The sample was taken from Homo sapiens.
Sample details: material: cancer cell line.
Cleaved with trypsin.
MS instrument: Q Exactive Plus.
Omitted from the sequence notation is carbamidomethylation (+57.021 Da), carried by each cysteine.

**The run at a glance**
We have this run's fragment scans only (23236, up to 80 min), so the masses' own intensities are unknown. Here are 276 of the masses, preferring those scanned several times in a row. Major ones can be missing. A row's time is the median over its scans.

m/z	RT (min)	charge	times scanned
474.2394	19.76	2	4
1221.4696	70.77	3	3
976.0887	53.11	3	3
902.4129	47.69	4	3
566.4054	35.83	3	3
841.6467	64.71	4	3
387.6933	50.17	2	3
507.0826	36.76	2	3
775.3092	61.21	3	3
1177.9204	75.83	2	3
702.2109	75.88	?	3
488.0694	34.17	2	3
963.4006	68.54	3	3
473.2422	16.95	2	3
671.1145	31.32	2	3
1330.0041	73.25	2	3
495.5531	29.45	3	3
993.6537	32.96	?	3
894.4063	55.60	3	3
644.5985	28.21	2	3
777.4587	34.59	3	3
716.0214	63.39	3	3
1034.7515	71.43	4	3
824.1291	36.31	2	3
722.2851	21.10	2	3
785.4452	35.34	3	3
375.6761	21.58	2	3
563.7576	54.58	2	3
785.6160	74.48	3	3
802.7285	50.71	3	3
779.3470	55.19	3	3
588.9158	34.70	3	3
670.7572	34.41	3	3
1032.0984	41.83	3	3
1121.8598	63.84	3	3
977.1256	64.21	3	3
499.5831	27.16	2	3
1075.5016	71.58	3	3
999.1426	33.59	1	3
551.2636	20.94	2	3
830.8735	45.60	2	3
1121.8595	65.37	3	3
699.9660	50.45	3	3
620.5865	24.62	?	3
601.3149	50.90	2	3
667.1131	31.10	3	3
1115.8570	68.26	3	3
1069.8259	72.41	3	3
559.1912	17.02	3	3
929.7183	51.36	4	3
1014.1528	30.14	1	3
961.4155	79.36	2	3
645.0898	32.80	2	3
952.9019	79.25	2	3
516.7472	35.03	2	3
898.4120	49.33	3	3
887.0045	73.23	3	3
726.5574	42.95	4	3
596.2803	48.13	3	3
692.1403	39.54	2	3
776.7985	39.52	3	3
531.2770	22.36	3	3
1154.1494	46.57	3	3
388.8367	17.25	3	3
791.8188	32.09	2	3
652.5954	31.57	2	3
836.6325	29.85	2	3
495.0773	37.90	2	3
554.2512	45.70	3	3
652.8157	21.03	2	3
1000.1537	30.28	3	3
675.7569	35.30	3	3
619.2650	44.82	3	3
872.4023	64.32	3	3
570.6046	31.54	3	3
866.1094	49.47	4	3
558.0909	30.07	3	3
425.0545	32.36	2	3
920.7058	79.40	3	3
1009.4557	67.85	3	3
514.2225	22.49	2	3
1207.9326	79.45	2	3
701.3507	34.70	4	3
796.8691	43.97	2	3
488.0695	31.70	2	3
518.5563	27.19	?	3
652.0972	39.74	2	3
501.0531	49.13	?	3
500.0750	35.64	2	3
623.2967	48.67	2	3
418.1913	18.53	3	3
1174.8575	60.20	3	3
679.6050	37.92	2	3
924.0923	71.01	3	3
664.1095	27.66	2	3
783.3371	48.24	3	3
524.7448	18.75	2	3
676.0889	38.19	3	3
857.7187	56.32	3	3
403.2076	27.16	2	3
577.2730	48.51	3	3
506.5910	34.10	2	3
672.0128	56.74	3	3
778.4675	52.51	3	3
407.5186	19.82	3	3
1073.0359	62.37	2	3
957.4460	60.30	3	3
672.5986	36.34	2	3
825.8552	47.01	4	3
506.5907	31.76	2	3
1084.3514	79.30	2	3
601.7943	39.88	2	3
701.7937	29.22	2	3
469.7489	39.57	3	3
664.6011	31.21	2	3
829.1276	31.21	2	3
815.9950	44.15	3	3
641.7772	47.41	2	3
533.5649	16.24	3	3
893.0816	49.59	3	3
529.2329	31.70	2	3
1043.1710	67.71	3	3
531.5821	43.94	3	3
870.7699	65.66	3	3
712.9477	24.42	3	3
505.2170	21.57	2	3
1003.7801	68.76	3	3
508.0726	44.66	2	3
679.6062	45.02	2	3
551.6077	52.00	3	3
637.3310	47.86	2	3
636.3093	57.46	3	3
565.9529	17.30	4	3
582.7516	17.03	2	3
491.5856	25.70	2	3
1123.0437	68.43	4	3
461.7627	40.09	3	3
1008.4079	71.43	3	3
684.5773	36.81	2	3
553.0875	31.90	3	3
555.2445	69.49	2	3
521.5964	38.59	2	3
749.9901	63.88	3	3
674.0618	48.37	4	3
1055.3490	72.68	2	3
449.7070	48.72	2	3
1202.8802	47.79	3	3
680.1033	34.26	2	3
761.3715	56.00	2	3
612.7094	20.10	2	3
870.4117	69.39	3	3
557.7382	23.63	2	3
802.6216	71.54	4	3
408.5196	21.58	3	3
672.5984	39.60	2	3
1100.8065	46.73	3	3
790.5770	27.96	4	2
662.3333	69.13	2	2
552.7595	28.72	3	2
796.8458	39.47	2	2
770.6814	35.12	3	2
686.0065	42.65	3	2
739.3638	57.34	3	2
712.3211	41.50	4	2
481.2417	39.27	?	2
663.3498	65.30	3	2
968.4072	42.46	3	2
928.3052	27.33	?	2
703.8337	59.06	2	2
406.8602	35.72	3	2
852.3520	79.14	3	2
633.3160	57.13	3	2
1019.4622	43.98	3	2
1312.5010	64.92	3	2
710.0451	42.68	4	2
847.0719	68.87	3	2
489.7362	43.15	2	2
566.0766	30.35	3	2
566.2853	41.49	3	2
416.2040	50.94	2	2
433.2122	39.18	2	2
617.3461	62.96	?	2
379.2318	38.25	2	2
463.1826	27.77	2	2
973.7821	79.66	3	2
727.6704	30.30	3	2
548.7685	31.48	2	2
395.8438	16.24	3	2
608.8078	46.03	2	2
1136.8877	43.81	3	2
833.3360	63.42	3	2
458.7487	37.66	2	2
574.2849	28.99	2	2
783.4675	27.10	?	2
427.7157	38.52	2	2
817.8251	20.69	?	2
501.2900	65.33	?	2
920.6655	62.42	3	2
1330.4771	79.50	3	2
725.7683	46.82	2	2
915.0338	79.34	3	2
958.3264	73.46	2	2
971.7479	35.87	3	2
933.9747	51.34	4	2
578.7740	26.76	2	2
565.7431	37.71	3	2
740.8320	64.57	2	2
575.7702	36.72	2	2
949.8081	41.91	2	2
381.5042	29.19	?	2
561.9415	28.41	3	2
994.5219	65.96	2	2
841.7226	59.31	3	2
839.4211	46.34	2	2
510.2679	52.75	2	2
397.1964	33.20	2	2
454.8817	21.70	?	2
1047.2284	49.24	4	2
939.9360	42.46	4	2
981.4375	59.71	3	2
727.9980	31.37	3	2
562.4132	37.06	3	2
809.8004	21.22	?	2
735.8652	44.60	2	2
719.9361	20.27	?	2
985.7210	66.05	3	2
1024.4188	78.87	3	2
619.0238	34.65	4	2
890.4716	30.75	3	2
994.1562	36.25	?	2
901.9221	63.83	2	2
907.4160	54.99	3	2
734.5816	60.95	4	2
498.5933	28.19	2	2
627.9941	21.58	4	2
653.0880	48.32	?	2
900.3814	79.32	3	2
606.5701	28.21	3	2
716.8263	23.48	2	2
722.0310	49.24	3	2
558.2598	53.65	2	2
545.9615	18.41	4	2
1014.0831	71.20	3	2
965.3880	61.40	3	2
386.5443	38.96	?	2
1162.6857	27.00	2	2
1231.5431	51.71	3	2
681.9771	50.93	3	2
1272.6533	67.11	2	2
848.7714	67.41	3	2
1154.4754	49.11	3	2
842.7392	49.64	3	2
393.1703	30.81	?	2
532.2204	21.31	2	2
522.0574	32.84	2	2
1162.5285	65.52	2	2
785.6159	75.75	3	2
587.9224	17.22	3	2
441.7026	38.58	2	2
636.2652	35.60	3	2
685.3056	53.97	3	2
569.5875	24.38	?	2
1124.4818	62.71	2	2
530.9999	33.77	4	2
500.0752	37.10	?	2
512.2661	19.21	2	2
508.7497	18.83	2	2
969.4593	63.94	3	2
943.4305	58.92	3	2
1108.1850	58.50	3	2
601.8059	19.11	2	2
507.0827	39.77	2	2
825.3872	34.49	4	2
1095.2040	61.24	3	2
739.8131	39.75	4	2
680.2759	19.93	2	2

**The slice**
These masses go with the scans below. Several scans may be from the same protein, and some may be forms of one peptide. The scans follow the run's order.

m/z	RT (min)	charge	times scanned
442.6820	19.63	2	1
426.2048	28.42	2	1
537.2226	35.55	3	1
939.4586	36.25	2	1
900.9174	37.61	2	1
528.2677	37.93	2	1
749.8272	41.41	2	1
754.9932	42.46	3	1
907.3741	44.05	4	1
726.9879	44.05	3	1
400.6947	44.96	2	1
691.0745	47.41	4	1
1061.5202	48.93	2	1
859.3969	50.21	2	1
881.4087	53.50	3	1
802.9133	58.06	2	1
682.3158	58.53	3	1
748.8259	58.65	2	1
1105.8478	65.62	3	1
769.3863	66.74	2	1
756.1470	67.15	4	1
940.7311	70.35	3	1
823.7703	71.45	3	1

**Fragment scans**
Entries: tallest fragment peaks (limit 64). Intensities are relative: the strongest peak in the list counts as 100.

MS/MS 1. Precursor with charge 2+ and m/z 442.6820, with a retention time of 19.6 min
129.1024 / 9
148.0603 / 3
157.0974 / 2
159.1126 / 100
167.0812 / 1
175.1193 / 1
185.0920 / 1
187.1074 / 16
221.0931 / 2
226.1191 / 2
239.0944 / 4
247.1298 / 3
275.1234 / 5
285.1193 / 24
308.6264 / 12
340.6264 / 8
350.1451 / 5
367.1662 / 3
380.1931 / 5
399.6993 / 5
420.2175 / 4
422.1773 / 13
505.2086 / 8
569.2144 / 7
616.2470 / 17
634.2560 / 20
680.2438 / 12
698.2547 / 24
Candidates: {"SVEM(ox)HHE": 0.99}
Source protein: Elongation factor 1-alpha 1 (EEF1A1, P68104) (or a close relative)
Identified fragments:
- y1, 148.0603
- a2, 159.1126
- b2, 187.1074
- int. HH-CO, 247.1298
- int. HH, 275.1234
- y2, 285.1193
- y5-H2O^2, 340.6264
- y3, 422.1773
- y4, 569.2144
- y5-CH4SO, 634.2560
- y5-H2O, 680.2438
- y5, 698.2547

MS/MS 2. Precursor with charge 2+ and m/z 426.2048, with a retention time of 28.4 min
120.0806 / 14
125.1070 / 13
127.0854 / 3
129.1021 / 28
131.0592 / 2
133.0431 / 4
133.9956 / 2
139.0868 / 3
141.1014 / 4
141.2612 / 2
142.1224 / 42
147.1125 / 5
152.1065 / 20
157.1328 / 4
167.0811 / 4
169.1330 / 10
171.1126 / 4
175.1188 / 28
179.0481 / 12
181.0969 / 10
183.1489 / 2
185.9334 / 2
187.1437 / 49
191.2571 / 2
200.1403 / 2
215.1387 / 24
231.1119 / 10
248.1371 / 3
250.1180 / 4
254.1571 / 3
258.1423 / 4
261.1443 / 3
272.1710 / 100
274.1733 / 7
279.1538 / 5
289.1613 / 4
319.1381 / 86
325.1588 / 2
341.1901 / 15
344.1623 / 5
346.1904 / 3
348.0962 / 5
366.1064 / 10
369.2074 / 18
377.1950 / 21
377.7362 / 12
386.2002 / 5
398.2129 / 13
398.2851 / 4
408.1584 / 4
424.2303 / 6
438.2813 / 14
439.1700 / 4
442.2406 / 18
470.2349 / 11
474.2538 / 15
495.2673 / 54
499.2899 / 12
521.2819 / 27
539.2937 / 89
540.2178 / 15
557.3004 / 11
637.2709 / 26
Candidates: {"LTPTS(ph)PR": 0.99}
Source protein: EF-hand calcium-binding domain-containing protein 4B (CRACR2A, Q9BSW2)
Identified fragments:
- y1, 175.1188
- a2, 187.1437
- b2, 215.1387
- y2, 272.1710
- y5^2, 319.1381
- y3-H3PO4, 341.1901
- int. PTS(ph)-H2O, 348.0962
- int. PTS(ph), 366.1064
- y3, 439.1700
- y4-H3PO4, 442.2406
- y5-H3PO4, 539.2937
- y4, 540.2178
- y5, 637.2709

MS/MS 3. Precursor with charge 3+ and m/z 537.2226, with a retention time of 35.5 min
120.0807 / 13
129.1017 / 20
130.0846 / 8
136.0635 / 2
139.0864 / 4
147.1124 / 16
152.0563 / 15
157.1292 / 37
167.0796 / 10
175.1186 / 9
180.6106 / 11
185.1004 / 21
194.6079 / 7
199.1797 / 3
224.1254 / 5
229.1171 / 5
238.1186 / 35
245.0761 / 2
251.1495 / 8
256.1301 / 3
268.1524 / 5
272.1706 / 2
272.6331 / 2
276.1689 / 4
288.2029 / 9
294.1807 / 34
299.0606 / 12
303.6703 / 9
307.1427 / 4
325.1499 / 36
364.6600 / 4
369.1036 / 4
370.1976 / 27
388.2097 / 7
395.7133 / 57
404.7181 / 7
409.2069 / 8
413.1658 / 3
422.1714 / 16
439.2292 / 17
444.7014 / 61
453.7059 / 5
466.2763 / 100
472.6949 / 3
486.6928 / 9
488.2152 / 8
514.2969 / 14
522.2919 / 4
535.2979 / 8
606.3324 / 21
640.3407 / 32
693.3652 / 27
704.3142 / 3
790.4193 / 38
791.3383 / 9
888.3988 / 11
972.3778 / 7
Candidates: {"HIHS(ph)SSDDEIDFK": 0.75, "HIHSS(ph)SDDEIDFK": 0.15, "HIHSSS(ph)DDEIDFK": 0.10}
The peaks do not settle the modification site.
Source protein: Serine/threonine-protein phosphatase 6 regulatory subunit 3 (PPP6R3, Q5H9R7)
Identified fragments (first sequence):
- immonium F, 120.0807
- y1-H2O, 129.1017
- y1-NH3, 130.0846
- y1, 147.1124
- b3^2, 194.6079
- b4-H3PO4^2, 229.1171
- b2, 251.1495
- b5-H3PO4^2, 272.6331
- y2-H2O, 276.1689
- y2, 294.1807
- b3-H2O, 370.1976
- b3, 388.2097
- y3, 409.2069
- y4, 522.2919

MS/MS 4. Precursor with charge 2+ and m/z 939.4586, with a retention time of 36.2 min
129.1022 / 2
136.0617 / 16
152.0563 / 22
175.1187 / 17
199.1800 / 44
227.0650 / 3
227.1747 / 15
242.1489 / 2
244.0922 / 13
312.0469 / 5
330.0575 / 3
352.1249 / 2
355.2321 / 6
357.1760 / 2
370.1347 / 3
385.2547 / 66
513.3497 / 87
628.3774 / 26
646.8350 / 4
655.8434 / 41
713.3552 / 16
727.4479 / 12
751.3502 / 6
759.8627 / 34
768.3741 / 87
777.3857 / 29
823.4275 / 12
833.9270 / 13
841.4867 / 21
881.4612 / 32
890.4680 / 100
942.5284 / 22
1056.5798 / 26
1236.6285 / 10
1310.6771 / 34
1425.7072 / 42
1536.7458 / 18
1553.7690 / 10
Candidates: {"LIQDGS(ph)QNTNVDKPLR": 0.99}
Source protein: Far upstream element-binding protein 2 (KHSRP, Q92945)
Identified fragments:
- y1, 175.1187
- a2, 199.1800
- b2, 227.1747
- int. IQ, 242.1489
- int. QD, 244.0922
- b3, 355.2321
- int. IQD, 357.1760
- y3, 385.2547
- y4, 513.3497
- y5, 628.3774
- y12-H3PO4^2, 655.8434
- y13-H3PO4^2, 713.3552
- y6, 727.4479
- y14-H3PO4^2, 777.3857
- y15-H3PO4^2, 833.9270
- y7, 841.4867
- p-H3PO4^2, 890.4680
- y8, 942.5284
- y9, 1056.5798
- y12-H3PO4, 1310.6771
- y13-H3PO4, 1425.7072
- y14-H3PO4, 1553.7690

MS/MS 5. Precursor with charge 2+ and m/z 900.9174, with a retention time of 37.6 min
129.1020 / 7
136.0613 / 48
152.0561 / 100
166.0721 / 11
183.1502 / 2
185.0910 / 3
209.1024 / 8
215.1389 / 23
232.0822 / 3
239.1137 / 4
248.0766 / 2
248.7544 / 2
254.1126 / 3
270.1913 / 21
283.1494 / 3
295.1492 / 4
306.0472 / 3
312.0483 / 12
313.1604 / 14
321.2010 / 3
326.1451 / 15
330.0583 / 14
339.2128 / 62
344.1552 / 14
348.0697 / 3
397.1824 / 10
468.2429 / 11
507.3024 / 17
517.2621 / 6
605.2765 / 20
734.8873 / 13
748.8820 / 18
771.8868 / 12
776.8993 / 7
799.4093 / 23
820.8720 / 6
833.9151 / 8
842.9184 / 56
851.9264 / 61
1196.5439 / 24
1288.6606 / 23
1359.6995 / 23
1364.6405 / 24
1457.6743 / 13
Candidates: {"RLS(ph)PAPQLGPSSDAHTS": 0.90}
Source protein: SUN domain-containing protein 2 (SUN2, Q9UH99)
Identified fragments:
- int. PS, 185.0910
- int. AH, 209.1024
- int. HT, 239.1137
- b2, 270.1913
- y3-H2O, 326.1451
- b3-H3PO4, 339.2128
- y3, 344.1552
- y4-H2O, 397.1824
- b5-H3PO4, 507.3024
- b5, 605.2765
- b15-H3PO4^2, 748.8820
- b16-H3PO4^2, 799.4093
- p-H3PO4^2, 851.9264
- y12, 1196.5439
- b13-H3PO4, 1288.6606
- b14-H3PO4, 1359.6995
- y14, 1364.6405
- b14, 1457.6743

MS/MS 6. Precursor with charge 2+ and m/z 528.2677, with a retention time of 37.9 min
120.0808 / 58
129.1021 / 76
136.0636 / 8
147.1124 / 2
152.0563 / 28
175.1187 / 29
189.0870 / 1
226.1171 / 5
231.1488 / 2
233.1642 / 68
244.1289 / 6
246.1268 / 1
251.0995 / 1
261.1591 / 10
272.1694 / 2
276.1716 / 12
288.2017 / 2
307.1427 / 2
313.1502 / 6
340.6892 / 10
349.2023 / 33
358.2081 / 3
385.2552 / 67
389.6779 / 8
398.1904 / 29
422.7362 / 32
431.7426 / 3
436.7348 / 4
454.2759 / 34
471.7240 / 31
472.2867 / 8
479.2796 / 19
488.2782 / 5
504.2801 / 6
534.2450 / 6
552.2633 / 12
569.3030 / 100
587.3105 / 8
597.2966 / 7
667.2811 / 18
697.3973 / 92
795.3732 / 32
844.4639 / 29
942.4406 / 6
Candidates: {"LFKDS(ph)PLR": 0.99}
Source protein: SUN domain-containing protein 2 (SUN2, Q9UH99)
Identified fragments:
- immonium F, 120.0808
- y1, 175.1187
- a2, 233.1642
- b4-NH3^2, 244.1289
- b2, 261.1591
- int. FK, 276.1716
- y2, 288.2017
- y6-H3PO4^2, 349.2023
- y3, 385.2552
- y6-NH3^2, 389.6779
- y6^2, 398.1904
- y7-H3PO4^2, 422.7362
- y4-H3PO4, 454.2759
- y7^2, 471.7240
- p-H3PO4^2, 479.2796
- b4, 504.2801
- y4-H2O, 534.2450
- y5-H3PO4, 569.3030
- y5, 667.2811
- y6-H3PO4, 697.3973
- y6, 795.3732
- y7-H3PO4, 844.4639
- y7, 942.4406

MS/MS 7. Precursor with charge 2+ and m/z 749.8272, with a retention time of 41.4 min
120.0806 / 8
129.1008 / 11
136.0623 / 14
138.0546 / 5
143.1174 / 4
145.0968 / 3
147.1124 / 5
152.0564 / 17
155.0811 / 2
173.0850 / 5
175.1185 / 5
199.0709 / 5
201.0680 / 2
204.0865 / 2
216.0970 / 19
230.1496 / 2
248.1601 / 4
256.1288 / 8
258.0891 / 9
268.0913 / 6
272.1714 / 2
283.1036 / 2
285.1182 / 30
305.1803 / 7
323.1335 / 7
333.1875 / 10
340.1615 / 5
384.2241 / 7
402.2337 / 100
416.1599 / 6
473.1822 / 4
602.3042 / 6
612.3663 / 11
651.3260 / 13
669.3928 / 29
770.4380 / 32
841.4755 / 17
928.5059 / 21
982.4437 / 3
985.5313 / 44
Candidates: {"TNS(ph)MGSATGPLPGTK": 0.90}
Source protein: Zinc finger protein 609 (ZNF609, O15014)
Identified fragments:
- y1-H2O, 129.1008
- y1, 147.1124
- int. GP, 155.0811
- b2-NH3, 199.0709
- b2, 216.0970
- y2-H2O, 230.1496
- y2, 248.1601
- int. TGP, 256.1288
- b3-H3PO4, 285.1182
- y3, 305.1803
- y4-H2O, 384.2241
- y4, 402.2337
- b4-H3PO4, 416.1599
- b5-H3PO4, 473.1822
- y6, 612.3663
- y7, 669.3928
- y8, 770.4380
- y9, 841.4755
- y10, 928.5059
- y11, 985.5313

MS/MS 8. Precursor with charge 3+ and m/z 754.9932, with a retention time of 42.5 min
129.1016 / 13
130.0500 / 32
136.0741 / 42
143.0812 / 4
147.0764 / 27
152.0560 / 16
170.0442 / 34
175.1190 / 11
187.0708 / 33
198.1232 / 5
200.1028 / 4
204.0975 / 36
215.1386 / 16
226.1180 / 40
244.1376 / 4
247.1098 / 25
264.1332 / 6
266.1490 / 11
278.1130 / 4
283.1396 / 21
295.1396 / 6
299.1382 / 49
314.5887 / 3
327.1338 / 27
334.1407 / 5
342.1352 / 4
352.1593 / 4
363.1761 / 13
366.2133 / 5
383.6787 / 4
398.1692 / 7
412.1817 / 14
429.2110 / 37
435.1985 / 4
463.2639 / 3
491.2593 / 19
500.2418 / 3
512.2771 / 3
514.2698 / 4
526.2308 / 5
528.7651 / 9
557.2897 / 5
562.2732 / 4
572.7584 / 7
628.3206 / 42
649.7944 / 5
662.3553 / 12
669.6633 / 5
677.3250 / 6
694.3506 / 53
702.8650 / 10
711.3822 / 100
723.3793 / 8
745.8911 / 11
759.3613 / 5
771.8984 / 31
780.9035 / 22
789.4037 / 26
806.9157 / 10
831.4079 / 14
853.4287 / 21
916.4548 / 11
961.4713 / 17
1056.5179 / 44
Candidates: {"YYAQTS(ph)PQGMPQHPPAPQGQ": 0.85, "YYAQT(ph)SPQGMPQHPPAPQGQ": 0.15}
The peaks do not settle the modification site.
Source protein: Far upstream element-binding protein 1 (FUBP1, Q96AE4)
Identified fragments (first sequence):
- y1-NH3, 130.0500
- immonium Y, 136.0741
- y1, 147.0764
- y2-NH3, 187.0708
- int. PQ-CO, 198.1232
- int. AQ, 200.1028
- y2, 204.0975
- int. PQ, 226.1180
- int. PPA, 266.1490
- int. PQG, 283.1396
- a2, 299.1382
- b2, 327.1338
- int. PQH, 363.1761
- b3, 398.1692
- y4-NH3, 412.1817
- y4, 429.2110
- int. PPAPQ, 491.2593
- y5, 500.2418
- b4, 526.2308
- y10^2, 528.7651
- int. PQHPPA, 628.3206
- y7-NH3, 677.3250
- y7, 694.3506
- y8, 831.4079
- y10, 1056.5179

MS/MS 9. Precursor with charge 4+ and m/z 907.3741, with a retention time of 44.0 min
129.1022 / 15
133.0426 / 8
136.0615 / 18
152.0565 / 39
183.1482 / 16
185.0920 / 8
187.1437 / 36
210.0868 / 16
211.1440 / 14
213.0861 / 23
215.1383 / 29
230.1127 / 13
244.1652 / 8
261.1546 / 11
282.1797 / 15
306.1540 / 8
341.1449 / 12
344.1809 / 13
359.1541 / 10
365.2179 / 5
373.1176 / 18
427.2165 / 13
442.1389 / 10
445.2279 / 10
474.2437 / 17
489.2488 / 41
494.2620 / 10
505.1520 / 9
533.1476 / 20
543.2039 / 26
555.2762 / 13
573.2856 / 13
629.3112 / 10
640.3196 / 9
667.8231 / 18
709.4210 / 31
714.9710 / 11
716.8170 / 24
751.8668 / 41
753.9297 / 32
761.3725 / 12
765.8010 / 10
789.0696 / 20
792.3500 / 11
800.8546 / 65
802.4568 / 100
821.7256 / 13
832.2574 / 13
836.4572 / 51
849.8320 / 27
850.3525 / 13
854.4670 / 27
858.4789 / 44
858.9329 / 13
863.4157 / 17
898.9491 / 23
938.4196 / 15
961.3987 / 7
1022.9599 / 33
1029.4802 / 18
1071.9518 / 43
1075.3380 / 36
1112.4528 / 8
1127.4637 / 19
Candidates: {"TLETQPLAPDCCPSDQDPAPAHPS(ph)PHAS(ph)PMNK": 0.90}
Source protein: Telomerase Cajal body protein 1 (WRAP53, Q9BUR4)
Identified fragments:
- y1-H2O, 129.1022
- immonium C(cam), 133.0426
- a2, 187.1437
- b2, 215.1383
- y2, 261.1546
- int. PLA, 282.1797
- int. PAH, 306.1540
- int. QDP, 341.1449
- b3, 344.1809
- int. ETQ, 359.1541
- int. PDC, 373.1176
- b4-H2O, 427.2165
- b4, 445.2279
- int. PAPAH, 474.2437
- y4, 489.2488
- int. PLAPD, 494.2620
- int. CCPS, 505.1520
- int. PDCC, 533.1476
- int. PSDQD, 543.2039
- b5-H2O, 555.2762
- b5, 573.2856
- y6-H3PO4, 629.3112
- y13-H3PO4^2, 716.8170
- y13^2, 765.8010
- y15-H3PO4^2, 800.8546
- b8-H2O, 836.4572
- b8, 854.4670
- y8-H3PO4, 863.4157
- y8, 961.3987
- y20-H3PO4^2, 1071.9518
- y10-H3PO4, 1127.4637

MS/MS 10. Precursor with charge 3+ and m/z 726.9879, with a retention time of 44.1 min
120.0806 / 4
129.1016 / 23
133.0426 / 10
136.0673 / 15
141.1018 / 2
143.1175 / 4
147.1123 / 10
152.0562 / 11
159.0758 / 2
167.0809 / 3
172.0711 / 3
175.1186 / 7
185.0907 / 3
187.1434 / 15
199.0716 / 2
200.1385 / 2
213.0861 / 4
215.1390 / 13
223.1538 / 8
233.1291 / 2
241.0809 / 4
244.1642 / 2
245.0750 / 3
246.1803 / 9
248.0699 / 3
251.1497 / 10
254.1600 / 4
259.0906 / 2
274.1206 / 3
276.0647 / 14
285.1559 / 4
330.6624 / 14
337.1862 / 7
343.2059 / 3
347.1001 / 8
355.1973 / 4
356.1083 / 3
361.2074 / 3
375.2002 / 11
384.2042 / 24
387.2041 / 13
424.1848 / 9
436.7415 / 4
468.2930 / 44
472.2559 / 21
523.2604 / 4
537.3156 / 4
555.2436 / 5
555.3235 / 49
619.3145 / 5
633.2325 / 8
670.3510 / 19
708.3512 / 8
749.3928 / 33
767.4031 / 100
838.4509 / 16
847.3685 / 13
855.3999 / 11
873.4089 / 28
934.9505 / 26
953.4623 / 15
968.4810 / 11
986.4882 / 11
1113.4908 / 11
Candidates: {"KPES(ph)PYGNLCDAPDSPRPV": 0.99}
Source protein: A-kinase anchor protein 11 (AKAP11, Q9UKA4)
Identified fragments:
- immonium C(cam), 133.0426
- int. SP-H2O, 167.0809
- int. GN, 172.0711
- int. SP, 185.0907
- int. PD, 213.0861
- y2, 215.1390
- int. CD-CO, 248.0699
- int. PR, 254.1600
- int. LC, 274.1206
- int. CD, 276.0647
- int. GNL, 285.1559
- b3-H2O, 337.1862
- int. CDA, 347.1001
- b3, 355.1973
- y7-H2O^2, 375.2002
- y7^2, 384.2042
- y4, 468.2930
- y5-H2O, 537.3156
- y5, 555.3235
- y6, 670.3510
- y7-H2O, 749.3928
- y7, 767.4031
- b8-H3PO4, 855.3999
- y9, 953.4623
- b9-H3PO4, 968.4810
- y10, 1113.4908

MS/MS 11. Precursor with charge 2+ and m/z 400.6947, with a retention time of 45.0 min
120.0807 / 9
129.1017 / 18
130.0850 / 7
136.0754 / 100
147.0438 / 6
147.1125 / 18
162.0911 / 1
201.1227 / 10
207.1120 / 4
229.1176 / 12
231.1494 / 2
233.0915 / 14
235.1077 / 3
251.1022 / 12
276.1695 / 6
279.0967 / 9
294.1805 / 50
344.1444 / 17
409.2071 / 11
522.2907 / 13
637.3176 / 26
Candidates: no peptide assigned

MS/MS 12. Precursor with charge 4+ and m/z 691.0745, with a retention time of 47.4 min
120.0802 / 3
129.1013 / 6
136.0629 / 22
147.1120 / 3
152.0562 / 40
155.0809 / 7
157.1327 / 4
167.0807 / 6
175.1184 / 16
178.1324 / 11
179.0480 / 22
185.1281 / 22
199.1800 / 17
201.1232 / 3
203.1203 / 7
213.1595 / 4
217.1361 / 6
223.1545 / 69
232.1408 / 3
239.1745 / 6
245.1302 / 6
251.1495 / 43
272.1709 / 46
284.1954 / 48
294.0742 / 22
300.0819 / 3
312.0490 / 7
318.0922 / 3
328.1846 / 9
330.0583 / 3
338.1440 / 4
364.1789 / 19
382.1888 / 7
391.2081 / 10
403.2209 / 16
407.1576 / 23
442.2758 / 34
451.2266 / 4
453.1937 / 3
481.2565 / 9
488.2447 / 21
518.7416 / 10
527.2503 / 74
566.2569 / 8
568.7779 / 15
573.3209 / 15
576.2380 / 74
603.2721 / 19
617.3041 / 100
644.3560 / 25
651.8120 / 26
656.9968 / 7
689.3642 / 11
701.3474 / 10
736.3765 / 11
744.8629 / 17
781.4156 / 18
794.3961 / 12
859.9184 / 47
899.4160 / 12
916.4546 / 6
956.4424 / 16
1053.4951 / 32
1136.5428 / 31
Candidates: unidentified

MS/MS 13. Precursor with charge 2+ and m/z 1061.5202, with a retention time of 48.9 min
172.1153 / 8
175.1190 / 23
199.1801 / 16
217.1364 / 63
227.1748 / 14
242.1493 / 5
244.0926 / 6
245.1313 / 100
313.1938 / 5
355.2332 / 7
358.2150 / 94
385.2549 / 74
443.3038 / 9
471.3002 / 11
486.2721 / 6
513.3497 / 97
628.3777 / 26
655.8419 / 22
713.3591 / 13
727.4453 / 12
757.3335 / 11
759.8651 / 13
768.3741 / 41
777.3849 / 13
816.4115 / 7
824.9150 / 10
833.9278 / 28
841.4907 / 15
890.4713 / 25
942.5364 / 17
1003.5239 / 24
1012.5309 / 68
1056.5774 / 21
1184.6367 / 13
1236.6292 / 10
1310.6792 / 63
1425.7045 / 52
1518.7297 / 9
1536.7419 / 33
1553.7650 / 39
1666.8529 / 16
Against scan 4, this peptide measures about 244.12 Da heavier. The peaks in common include that scan's y1, y3, y4, y5, y6, y7, y8 and y9. Moved by the same mass: scan 4's b2 to 471.3002 (b4 here).
Candidates: {"MILIQDGS(ph)QNTNVDKPLR": 0.99}
Source protein: Far upstream element-binding protein 2 (KHSRP, Q92945)
Identified fragments:
- y1, 175.1190
- int. IL-CO, 199.1801
- a2, 217.1364
- int. IL, 227.1748
- int. IQ, 242.1493
- int. QD, 244.0926
- b2, 245.1313
- int. LIQ, 355.2332
- b3, 358.2150
- y3, 385.2549
- a4, 443.3038
- b4, 471.3002
- y4, 513.3497
- y5, 628.3777
- y12-H3PO4^2, 655.8419
- y13-H3PO4^2, 713.3591
- y6, 727.4453
- y14-H3PO4^2, 777.3849
- y15-H3PO4^2, 833.9278
- y7, 841.4907
- y16-H3PO4^2, 890.4713
- y8, 942.5364
- p-H3PO4^2, 1012.5309
- y9, 1056.5774
- y10, 1184.6367
- y12-H3PO4, 1310.6792
- y13-H3PO4, 1425.7045
- y14-H3PO4, 1553.7650
- y15-H3PO4, 1666.8529

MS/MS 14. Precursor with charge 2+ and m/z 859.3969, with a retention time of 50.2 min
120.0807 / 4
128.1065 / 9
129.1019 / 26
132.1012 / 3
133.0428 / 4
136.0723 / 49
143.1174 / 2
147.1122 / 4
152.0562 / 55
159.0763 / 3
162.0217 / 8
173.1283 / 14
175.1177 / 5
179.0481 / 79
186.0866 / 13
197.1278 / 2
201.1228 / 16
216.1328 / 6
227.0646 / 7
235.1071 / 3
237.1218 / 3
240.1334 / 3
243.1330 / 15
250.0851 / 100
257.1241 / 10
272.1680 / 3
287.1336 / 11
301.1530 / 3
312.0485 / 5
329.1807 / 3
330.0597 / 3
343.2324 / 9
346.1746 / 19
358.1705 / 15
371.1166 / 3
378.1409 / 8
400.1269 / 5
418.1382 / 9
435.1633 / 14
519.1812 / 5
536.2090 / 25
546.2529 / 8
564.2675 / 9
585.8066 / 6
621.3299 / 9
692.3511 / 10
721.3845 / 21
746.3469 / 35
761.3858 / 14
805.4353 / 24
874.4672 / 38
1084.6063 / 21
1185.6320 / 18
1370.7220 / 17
Candidates: {"VTYAEKLS(ph)PLTGQAC": 0.99}
Source protein: A-kinase anchor protein 11 (AKAP11, Q9UKA4)
Identified fragments:
- immonium C(cam), 133.0428
- int. TG, 159.0763
- a2, 173.1283
- y1, 179.0481
- int. GQ, 186.0866
- b2, 201.1228
- int. YA, 235.1071
- y2, 250.0851
- int. GQA, 257.1241
- int. TGQ, 287.1336
- int. AEK, 329.1807
- b3-H2O, 346.1746
- int. TGQA, 358.1705
- y3, 378.1409
- y4-NH3, 418.1382
- y4, 435.1633
- y5-NH3, 519.1812
- y5, 536.2090
- b5-H2O, 546.2529
- b5, 564.2675
- b6, 692.3511
- b14-H3PO4^2, 721.3845
- y7, 746.3469
- b7, 805.4353
- b8-H3PO4, 874.4672
- b10-H3PO4, 1084.6063
- b11-H3PO4, 1185.6320
- b13-H3PO4, 1370.7220

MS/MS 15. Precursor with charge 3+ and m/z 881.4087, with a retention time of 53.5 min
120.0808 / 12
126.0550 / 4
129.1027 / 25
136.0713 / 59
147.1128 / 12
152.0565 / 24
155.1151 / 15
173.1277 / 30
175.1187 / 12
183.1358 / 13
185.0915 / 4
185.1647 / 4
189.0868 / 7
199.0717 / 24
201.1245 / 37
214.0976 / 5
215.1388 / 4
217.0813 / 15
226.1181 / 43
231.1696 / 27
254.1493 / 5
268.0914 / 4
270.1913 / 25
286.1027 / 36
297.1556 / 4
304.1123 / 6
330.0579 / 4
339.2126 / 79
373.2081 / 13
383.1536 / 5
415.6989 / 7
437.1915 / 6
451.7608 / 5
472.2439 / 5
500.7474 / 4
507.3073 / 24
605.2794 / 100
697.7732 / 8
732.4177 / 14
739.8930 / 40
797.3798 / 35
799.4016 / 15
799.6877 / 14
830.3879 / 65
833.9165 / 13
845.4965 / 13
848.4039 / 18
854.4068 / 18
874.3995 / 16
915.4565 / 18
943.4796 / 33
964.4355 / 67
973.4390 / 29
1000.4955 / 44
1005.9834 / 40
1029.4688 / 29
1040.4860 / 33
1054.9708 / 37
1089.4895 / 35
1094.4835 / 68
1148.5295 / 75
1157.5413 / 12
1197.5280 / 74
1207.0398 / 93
Candidates: {"RLS(ph)PAPQLGPSSDAHTSYYSESLV": 0.90}
Source protein: SUN domain-containing protein 2 (SUN2, Q9UH99)
Identified fragments:
- int. SL-CO, 173.1277
- int. PS, 185.0915
- int. TS, 189.0868
- int. SE-H2O, 199.0717
- int. SL, 201.1245
- int. SE, 217.0813
- int. PQ, 226.1181
- y2, 231.1696
- b2, 270.1913
- int. SES-H2O, 286.1027
- int. APQ, 297.1556
- int. SES, 304.1123
- b3-H3PO4, 339.2126
- b7^2, 415.6989
- b3, 437.1915
- b9-H3PO4^2, 451.7608
- b8^2, 472.2439
- b9^2, 500.7474
- b5-H3PO4, 507.3073
- b5, 605.2794
- b7-H3PO4, 732.4177
- b16-H3PO4^2, 799.4016
- b7, 830.3879
- b8-H3PO4, 845.4965
- b16^2, 848.4039
- b8, 943.4796
- b18-H2O^2, 964.4355
- b18^2, 973.4390
- b9, 1000.4955
- b19-H3PO4^2, 1005.9834
- b19^2, 1054.9708
- b20-H2O^2, 1089.4895
- b22-H3PO4^2, 1157.5413
- b22-H2O^2, 1197.5280

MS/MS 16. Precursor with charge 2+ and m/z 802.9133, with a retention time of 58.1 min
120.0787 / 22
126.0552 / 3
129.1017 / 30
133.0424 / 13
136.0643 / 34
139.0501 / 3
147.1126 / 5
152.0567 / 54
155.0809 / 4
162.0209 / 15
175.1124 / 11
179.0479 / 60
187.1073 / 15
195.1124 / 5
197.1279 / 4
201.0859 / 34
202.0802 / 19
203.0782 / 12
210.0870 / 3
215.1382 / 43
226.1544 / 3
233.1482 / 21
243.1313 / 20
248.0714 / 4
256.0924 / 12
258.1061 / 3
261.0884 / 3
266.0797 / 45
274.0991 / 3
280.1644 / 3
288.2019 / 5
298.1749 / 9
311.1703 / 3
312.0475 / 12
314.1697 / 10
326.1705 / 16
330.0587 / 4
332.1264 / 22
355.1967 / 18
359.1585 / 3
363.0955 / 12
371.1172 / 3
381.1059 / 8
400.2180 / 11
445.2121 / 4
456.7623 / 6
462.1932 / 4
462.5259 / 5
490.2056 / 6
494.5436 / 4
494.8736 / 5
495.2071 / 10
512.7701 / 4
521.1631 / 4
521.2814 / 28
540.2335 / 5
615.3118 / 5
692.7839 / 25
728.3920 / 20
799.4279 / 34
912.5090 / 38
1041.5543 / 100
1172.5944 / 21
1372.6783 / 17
Candidates: {"KTQEQLALEMAELT": 0.99}
Source protein: Moesin (MSN, P26038)
Identified fragments:
- y2-H2O, 215.1382
- y2, 233.1482
- int. ALE, 314.1697
- int. EMA, 332.1264
- b7^2, 400.2180
- int. ALEM, 445.2121
- b8^2, 456.7623
- b9-NH3^2, 512.7701
- b9^2, 521.2814
- b5, 615.3118
- b6, 728.3920
- b7, 799.4279
- b8, 912.5090
- b9, 1041.5543
- b10, 1172.5944
- b12, 1372.6783

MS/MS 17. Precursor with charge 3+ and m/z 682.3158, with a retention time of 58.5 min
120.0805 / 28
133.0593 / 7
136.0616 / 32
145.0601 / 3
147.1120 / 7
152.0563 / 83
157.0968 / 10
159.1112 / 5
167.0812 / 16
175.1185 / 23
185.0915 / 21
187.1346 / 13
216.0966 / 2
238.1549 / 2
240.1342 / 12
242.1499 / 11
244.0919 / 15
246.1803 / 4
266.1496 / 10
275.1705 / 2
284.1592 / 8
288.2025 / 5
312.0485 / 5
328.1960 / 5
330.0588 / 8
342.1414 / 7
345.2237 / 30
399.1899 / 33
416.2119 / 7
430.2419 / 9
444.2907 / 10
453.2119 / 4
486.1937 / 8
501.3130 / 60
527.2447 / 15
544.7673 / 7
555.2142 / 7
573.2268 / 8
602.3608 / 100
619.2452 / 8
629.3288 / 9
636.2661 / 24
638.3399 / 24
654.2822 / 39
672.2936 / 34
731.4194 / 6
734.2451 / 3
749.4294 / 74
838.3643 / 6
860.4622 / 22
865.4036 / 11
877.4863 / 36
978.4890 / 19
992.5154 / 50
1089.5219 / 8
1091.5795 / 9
Candidates: {"GSGSQSS(ph)VPSVDQFTGVGIR": 0.30, "GSGSQS(ph)SVPSVDQFTGVGIR": 0.30, "GSGS(ph)QSSVPSVDQFTGVGIR": 0.30}
The peaks do not settle the modification site.
Source protein: Structural maintenance of chromosomes protein 3 (SMC3, Q9UQE7)
Identified fragments (first sequence):
- immonium F, 120.0805
- b2, 145.0601
- int. GV, 157.0968
- int. PS-H2O, 167.0812
- y1, 175.1185
- int. PS, 185.0915
- int. SQ, 216.0966
- int. DQ, 244.0919
- int. VPS-H2O, 266.1496
- int. VPS, 284.1592
- y2, 288.2025
- y3-NH3, 328.1960
- y3, 345.2237
- y8-H2O^2, 430.2419
- y4, 444.2907
- b6-H2O, 486.1937
- y5, 501.3130
- int. PSVDQ, 527.2447
- b7-H3PO4, 573.2268
- y6, 602.3608
- y12-H2O^2, 629.3288
- y12^2, 638.3399
- b8-H3PO4, 672.2936
- y7-H2O, 731.4194
- y7, 749.4294
- y8-NH3, 860.4622
- y8, 877.4863
- y9, 992.5154
- y10, 1091.5795

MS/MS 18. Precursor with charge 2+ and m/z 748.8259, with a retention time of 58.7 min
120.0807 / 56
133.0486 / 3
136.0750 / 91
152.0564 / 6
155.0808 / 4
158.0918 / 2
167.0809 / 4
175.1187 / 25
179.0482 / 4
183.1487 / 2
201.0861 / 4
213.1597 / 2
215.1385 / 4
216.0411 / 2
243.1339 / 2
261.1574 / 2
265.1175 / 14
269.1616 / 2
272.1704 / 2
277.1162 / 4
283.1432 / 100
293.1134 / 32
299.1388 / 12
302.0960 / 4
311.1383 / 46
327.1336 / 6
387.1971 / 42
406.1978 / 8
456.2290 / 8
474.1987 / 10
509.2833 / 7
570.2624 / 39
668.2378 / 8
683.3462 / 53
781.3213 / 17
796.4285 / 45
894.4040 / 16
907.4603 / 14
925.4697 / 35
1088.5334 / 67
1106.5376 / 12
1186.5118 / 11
Candidates: {"FYYEILNS(ph)PDR": 0.99}
Source protein: 14-3-3 protein epsilon (YWHAE, P62258)
Identified fragments:
- immonium F, 120.0807
- immonium Y, 136.0750
- y1-NH3, 158.0918
- y1, 175.1187
- int. EI-CO, 215.1385
- int. EI, 243.1339
- int. YE-CO, 265.1175
- a2, 283.1432
- int. YE, 293.1134
- int. YY-CO, 299.1388
- b2, 311.1383
- int. YY, 327.1336
- y3, 387.1971
- int. YEI, 406.1978
- b3, 474.1987
- y5-H3PO4, 570.2624
- y5, 668.2378
- y6-H3PO4, 683.3462
- y6, 781.3213
- y7-H3PO4, 796.4285
- y7, 894.4040
- y8-H3PO4, 925.4697
- y9-H3PO4, 1088.5334
- y9, 1186.5118

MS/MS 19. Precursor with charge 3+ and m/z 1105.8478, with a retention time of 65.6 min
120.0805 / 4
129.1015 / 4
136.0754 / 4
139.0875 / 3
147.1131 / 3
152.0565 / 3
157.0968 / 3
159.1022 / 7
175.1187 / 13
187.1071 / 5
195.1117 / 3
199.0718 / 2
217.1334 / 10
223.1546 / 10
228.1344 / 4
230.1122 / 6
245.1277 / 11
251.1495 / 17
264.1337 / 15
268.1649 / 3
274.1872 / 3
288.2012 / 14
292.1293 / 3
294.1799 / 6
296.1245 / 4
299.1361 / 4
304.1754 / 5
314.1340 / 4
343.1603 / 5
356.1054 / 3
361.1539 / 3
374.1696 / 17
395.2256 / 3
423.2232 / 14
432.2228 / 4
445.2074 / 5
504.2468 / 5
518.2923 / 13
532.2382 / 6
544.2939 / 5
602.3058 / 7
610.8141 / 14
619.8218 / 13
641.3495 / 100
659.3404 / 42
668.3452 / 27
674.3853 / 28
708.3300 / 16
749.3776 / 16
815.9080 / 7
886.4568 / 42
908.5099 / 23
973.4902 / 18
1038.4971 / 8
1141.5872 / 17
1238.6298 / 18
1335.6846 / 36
Candidates: {"SVVQDEEVGLPFEASPES(ph)PPPASPDGVTEIR": 0.55, "SVVQDEEVGLPFEAS(ph)PESPPPASPDGVTEIR": 0.25, "S(ph)VVQDEEVGLPFEASPESPPPASPDGVTEIR": 0.05}
The peaks do not settle the modification site.
Source protein: Protein Niban 2 (NIBAN2, Q96TA1)
Identified fragments (first sequence):
- immonium F, 120.0805
- int. VG-CO, 129.1015
- int. VG, 157.0968
- y1, 175.1187
- b2, 187.1071
- int. PP, 195.1117
- int. PF-CO, 217.1334
- int. VQ, 228.1344
- int. PF, 245.1277
- b3-H2O, 268.1649
- y2, 288.2012
- int. SPE-H2O, 296.1245
- int. SPE, 314.1340
- int. VQD, 343.1603
- int. PFE, 374.1696
- int. PFEA, 445.2074
- y4, 518.2923
- int. PFEAS, 532.2382
- y12-H2O^2, 610.8141
- y12^2, 619.8218
- y13-H2O^2, 659.3404
- y13^2, 668.3452
- y6, 674.3853
- y16-H3PO4^2, 815.9080
- y8, 886.4568
- y9, 973.4902
- b10-H2O, 1038.4971
- y11, 1141.5872
- y12, 1238.6298
- y13, 1335.6846

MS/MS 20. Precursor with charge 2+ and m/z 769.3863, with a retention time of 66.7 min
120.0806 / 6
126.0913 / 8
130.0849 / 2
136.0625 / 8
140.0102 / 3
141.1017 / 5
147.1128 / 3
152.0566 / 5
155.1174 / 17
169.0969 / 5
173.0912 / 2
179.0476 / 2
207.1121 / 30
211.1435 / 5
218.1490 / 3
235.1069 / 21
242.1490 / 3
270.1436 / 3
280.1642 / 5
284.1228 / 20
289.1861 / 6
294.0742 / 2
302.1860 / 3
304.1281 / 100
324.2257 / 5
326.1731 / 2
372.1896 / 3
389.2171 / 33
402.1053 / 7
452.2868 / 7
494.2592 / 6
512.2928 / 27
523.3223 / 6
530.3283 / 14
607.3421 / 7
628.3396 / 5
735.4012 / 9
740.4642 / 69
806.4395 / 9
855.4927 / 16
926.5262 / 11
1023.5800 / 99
Candidates: {"SFS(ph)LPADPILQAAK": 0.95}
Source protein: Protein phosphatase 1 regulatory subunit 3G (PPP1R3G, B7ZBB8)
Identified fragments:
- immonium F, 120.0806
- y1-NH3, 130.0849
- int. PA-CO, 141.1017
- y1, 147.1128
- int. PA, 169.0969
- a2, 207.1121
- int. LP, 211.1435
- y2, 218.1490
- b2, 235.1069
- int. LQ, 242.1490
- int. PAD, 284.1228
- y3, 289.1861
- b3-H3PO4, 304.1281
- int. PIL, 324.2257
- b3, 402.1053
- int. PILQ, 452.2868
- int. PADPI, 494.2592
- y10^2, 512.2928
- int. PILQA, 523.3223
- y5, 530.3283
- int. PADPIL, 607.3421
- y7, 740.4642
- y8, 855.4927
- y9, 926.5262
- y10, 1023.5800

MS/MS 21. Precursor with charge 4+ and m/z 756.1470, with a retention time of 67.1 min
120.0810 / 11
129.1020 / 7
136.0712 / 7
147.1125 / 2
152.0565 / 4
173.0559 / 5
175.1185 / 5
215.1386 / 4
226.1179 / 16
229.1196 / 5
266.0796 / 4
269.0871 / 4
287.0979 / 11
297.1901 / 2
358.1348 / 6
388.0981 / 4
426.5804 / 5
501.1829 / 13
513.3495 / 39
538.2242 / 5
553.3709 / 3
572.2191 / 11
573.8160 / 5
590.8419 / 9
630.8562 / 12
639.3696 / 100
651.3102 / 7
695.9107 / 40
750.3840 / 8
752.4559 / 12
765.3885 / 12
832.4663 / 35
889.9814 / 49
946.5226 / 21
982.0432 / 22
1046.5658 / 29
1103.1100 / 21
Candidates: {"DGNASGTTLLEALDCILPPTRPTDKPLR": 0.99}
Source protein: Elongation factor 1-alpha 1 (EEF1A1, P68104) (or a close relative)
Identified fragments:
- b2, 173.0559
- y1, 175.1185
- int. TL, 215.1386
- int. LD, 229.1196
- b3-H2O, 269.0871
- b3, 287.0979
- b4, 358.1348
- y11^3, 426.5804
- y4, 513.3495
- y10^2, 590.8419
- y11-NH3^2, 630.8562
- y11^2, 639.3696
- y12^2, 695.9107
- y13^2, 752.4559
- y14^2, 832.4663
- y15^2, 889.9814
- y16^2, 946.5226
- y17^2, 982.0432
- y18^2, 1046.5658
- y19^2, 1103.1100

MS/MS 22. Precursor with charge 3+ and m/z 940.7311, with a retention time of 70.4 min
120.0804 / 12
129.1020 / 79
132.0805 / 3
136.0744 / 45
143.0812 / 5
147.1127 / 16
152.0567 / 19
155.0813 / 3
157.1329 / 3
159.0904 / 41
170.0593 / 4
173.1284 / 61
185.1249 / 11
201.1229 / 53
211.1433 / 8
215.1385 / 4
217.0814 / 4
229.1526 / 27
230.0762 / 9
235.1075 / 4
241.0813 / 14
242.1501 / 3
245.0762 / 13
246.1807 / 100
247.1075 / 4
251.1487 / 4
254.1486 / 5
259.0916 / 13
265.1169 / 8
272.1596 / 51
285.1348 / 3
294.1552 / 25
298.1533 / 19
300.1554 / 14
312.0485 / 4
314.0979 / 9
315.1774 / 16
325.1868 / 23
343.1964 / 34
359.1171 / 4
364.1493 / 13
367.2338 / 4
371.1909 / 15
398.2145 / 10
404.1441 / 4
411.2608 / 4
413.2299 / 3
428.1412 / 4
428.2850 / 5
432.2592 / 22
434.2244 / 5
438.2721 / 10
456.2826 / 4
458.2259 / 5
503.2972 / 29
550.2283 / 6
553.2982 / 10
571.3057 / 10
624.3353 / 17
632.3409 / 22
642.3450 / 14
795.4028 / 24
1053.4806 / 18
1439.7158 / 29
Candidates: {"SLAALDALNT(ph)DDENDEEEYEAWKV": 0.99}
Source protein: Microfibrillar-associated protein 1 (MFAP1, P55081)
Identified fragments:
- immonium Y, 136.0744
- int. AA, 143.0812
- immonium W, 159.0904
- a2, 173.1284
- b2, 201.1229
- int. DE-CO, 217.0814
- y2-NH3, 229.1526
- int. ND, 230.0762
- int. EE-H2O, 241.0813
- int. DE, 245.0762
- y2, 246.1807
- b3-H2O, 254.1486
- int. EE, 259.0916
- b3, 272.1596
- int. ALD, 300.1554
- b4-H2O, 325.1868
- b4, 343.1964
- int. DEN, 359.1171
- int. YEA, 364.1493
- int. AALD, 371.1909
- a5, 428.2850
- y3, 432.2592
- b5-H2O, 438.2721
- b5, 456.2826
- y4, 503.2972
- int. YEAW, 550.2283
- b6-H2O, 553.2982
- b6, 571.3057
- b7-H2O, 624.3353
- y5, 632.3409
- b7, 642.3450
- y6, 795.4028
- y8, 1053.4806

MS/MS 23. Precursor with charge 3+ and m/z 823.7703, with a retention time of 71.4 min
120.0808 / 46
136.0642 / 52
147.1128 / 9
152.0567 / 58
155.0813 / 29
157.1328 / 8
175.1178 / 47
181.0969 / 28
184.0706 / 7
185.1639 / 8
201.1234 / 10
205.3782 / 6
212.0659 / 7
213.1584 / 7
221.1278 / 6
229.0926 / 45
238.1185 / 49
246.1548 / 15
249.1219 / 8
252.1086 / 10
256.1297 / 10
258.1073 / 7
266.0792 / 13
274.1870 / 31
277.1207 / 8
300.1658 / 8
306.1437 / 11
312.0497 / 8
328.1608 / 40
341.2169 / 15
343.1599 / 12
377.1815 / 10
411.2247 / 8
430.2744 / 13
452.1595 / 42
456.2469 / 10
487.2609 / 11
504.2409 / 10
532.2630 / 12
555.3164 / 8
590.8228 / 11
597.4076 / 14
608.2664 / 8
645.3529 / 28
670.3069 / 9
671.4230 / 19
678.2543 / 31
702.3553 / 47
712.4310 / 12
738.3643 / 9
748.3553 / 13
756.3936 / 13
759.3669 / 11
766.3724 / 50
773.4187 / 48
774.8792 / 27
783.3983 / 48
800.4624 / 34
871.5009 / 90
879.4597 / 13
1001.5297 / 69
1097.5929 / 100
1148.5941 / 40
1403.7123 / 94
Candidates: {"NNVIDNLIVAPGTFEVQIEEVR": 0.99}
Source protein: Interleukin enhancer-binding factor 2 (ILF2, Q12905)
Identified fragments:
- immonium F, 120.0808
- int. PG, 155.0813
- y1, 175.1178
- int. VI-CO, 185.1639
- b2-NH3, 212.0659
- int. VI, 213.1584
- int. TF-CO, 221.1278
- b2, 229.0926
- int. PGT-H2O, 238.1185
- int. TF, 249.1219
- int. PGT, 256.1297
- y2, 274.1870
- a3, 300.1658
- int. GTF, 306.1437
- b3, 328.1608
- int. NLI, 341.2169
- int. IDN, 343.1599
- int. IDNL, 456.2469
- int. FEVQ, 504.2409
- y4, 532.2630
- y5, 645.3529
- b6, 670.3069
- y12^2, 702.3553
- y6-NH3, 756.3936
- b7-NH3, 766.3724
- y6, 773.4187
- b7, 783.3983
- b8-NH3, 879.4597
- y8, 1001.5297
- y9, 1148.5941
- y12, 1403.7123

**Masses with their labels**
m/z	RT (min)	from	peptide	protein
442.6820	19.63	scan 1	SVEM(ox)HHE	EEF1A1 (or a close relative)
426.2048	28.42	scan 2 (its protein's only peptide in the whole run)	LTPTS(ph)PR	CRACR2A (rests on one peptide)
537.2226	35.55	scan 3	HIHS(ph)SSDDEIDFK (site uncertain)	PPP6R3
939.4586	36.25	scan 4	LIQDGS(ph)QNTNVDKPLR	KHSRP
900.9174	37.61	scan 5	RLS(ph)PAPQLGPSSDAHTS	SUN2
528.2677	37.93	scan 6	LFKDS(ph)PLR	SUN2
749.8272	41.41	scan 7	TNS(ph)MGSATGPLPGTK	ZNF609
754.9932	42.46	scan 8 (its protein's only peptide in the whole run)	YYAQTS(ph)PQGMPQHPPAPQGQ (site uncertain)	FUBP1 (rests on one peptide)
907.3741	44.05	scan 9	TLETQPLAPDCCPSDQDPAPAHPS(ph)PHAS(ph)PMNK	WRAP53
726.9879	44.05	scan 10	KPES(ph)PYGNLCDAPDSPRPV	AKAP11
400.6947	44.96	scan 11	unlabelled	-
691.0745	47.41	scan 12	unlabelled	-
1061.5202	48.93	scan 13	MILIQDGS(ph)QNTNVDKPLR	KHSRP
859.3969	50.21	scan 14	VTYAEKLS(ph)PLTGQAC	AKAP11
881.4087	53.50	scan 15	RLS(ph)PAPQLGPSSDAHTSYYSESLV	SUN2
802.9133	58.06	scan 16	KTQEQLALEMAELT	MSN
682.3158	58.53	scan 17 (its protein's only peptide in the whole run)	GSGSQSS(ph)VPSVDQFTGVGIR (site uncertain)	SMC3 (rests on one peptide)
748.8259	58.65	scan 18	FYYEILNS(ph)PDR	YWHAE
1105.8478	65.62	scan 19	SVVQDEEVGLPFEASPES(ph)PPPASPDGVTEIR (site uncertain)	NIBAN2
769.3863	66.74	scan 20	SFS(ph)LPADPILQAAK	PPP1R3G
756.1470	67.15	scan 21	DGNASGTTLLEALDCILPPTRPTDKPLR	EEF1A1 (or a close relative)
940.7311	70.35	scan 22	SLAALDALNT(ph)DDENDEEEYEAWKV	MFAP1
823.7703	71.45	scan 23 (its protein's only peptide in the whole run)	NNVIDNLIVAPGTFEVQIEEVR	ILF2 (rests on one peptide)

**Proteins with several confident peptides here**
- Scans 1 and 21: 2 peptides of Elongation factor 1-alpha 1 (EEF1A1, P68104). These scans cover residues 220-247 and 291-297 of its 462 residues. Each could also come from a close relative.
- Scans 4 and 13: 2 peptides of Far upstream element-binding protein 2 (KHSRP, Q92945). These scans cover residues 267-284 of its 711 residues.
- Scans 5, 6 and 15: 3 peptides of SUN domain-containing protein 2 (SUN2, Q9UH99). These scans cover residues 34-41 and 52-75 of its 717 residues.
- Scans 10 and 14: 2 peptides of A-kinase anchor protein 11 (AKAP11, Q9UKA4). These scans cover residues 419-437 and 1573-1587 of its 1901 residues.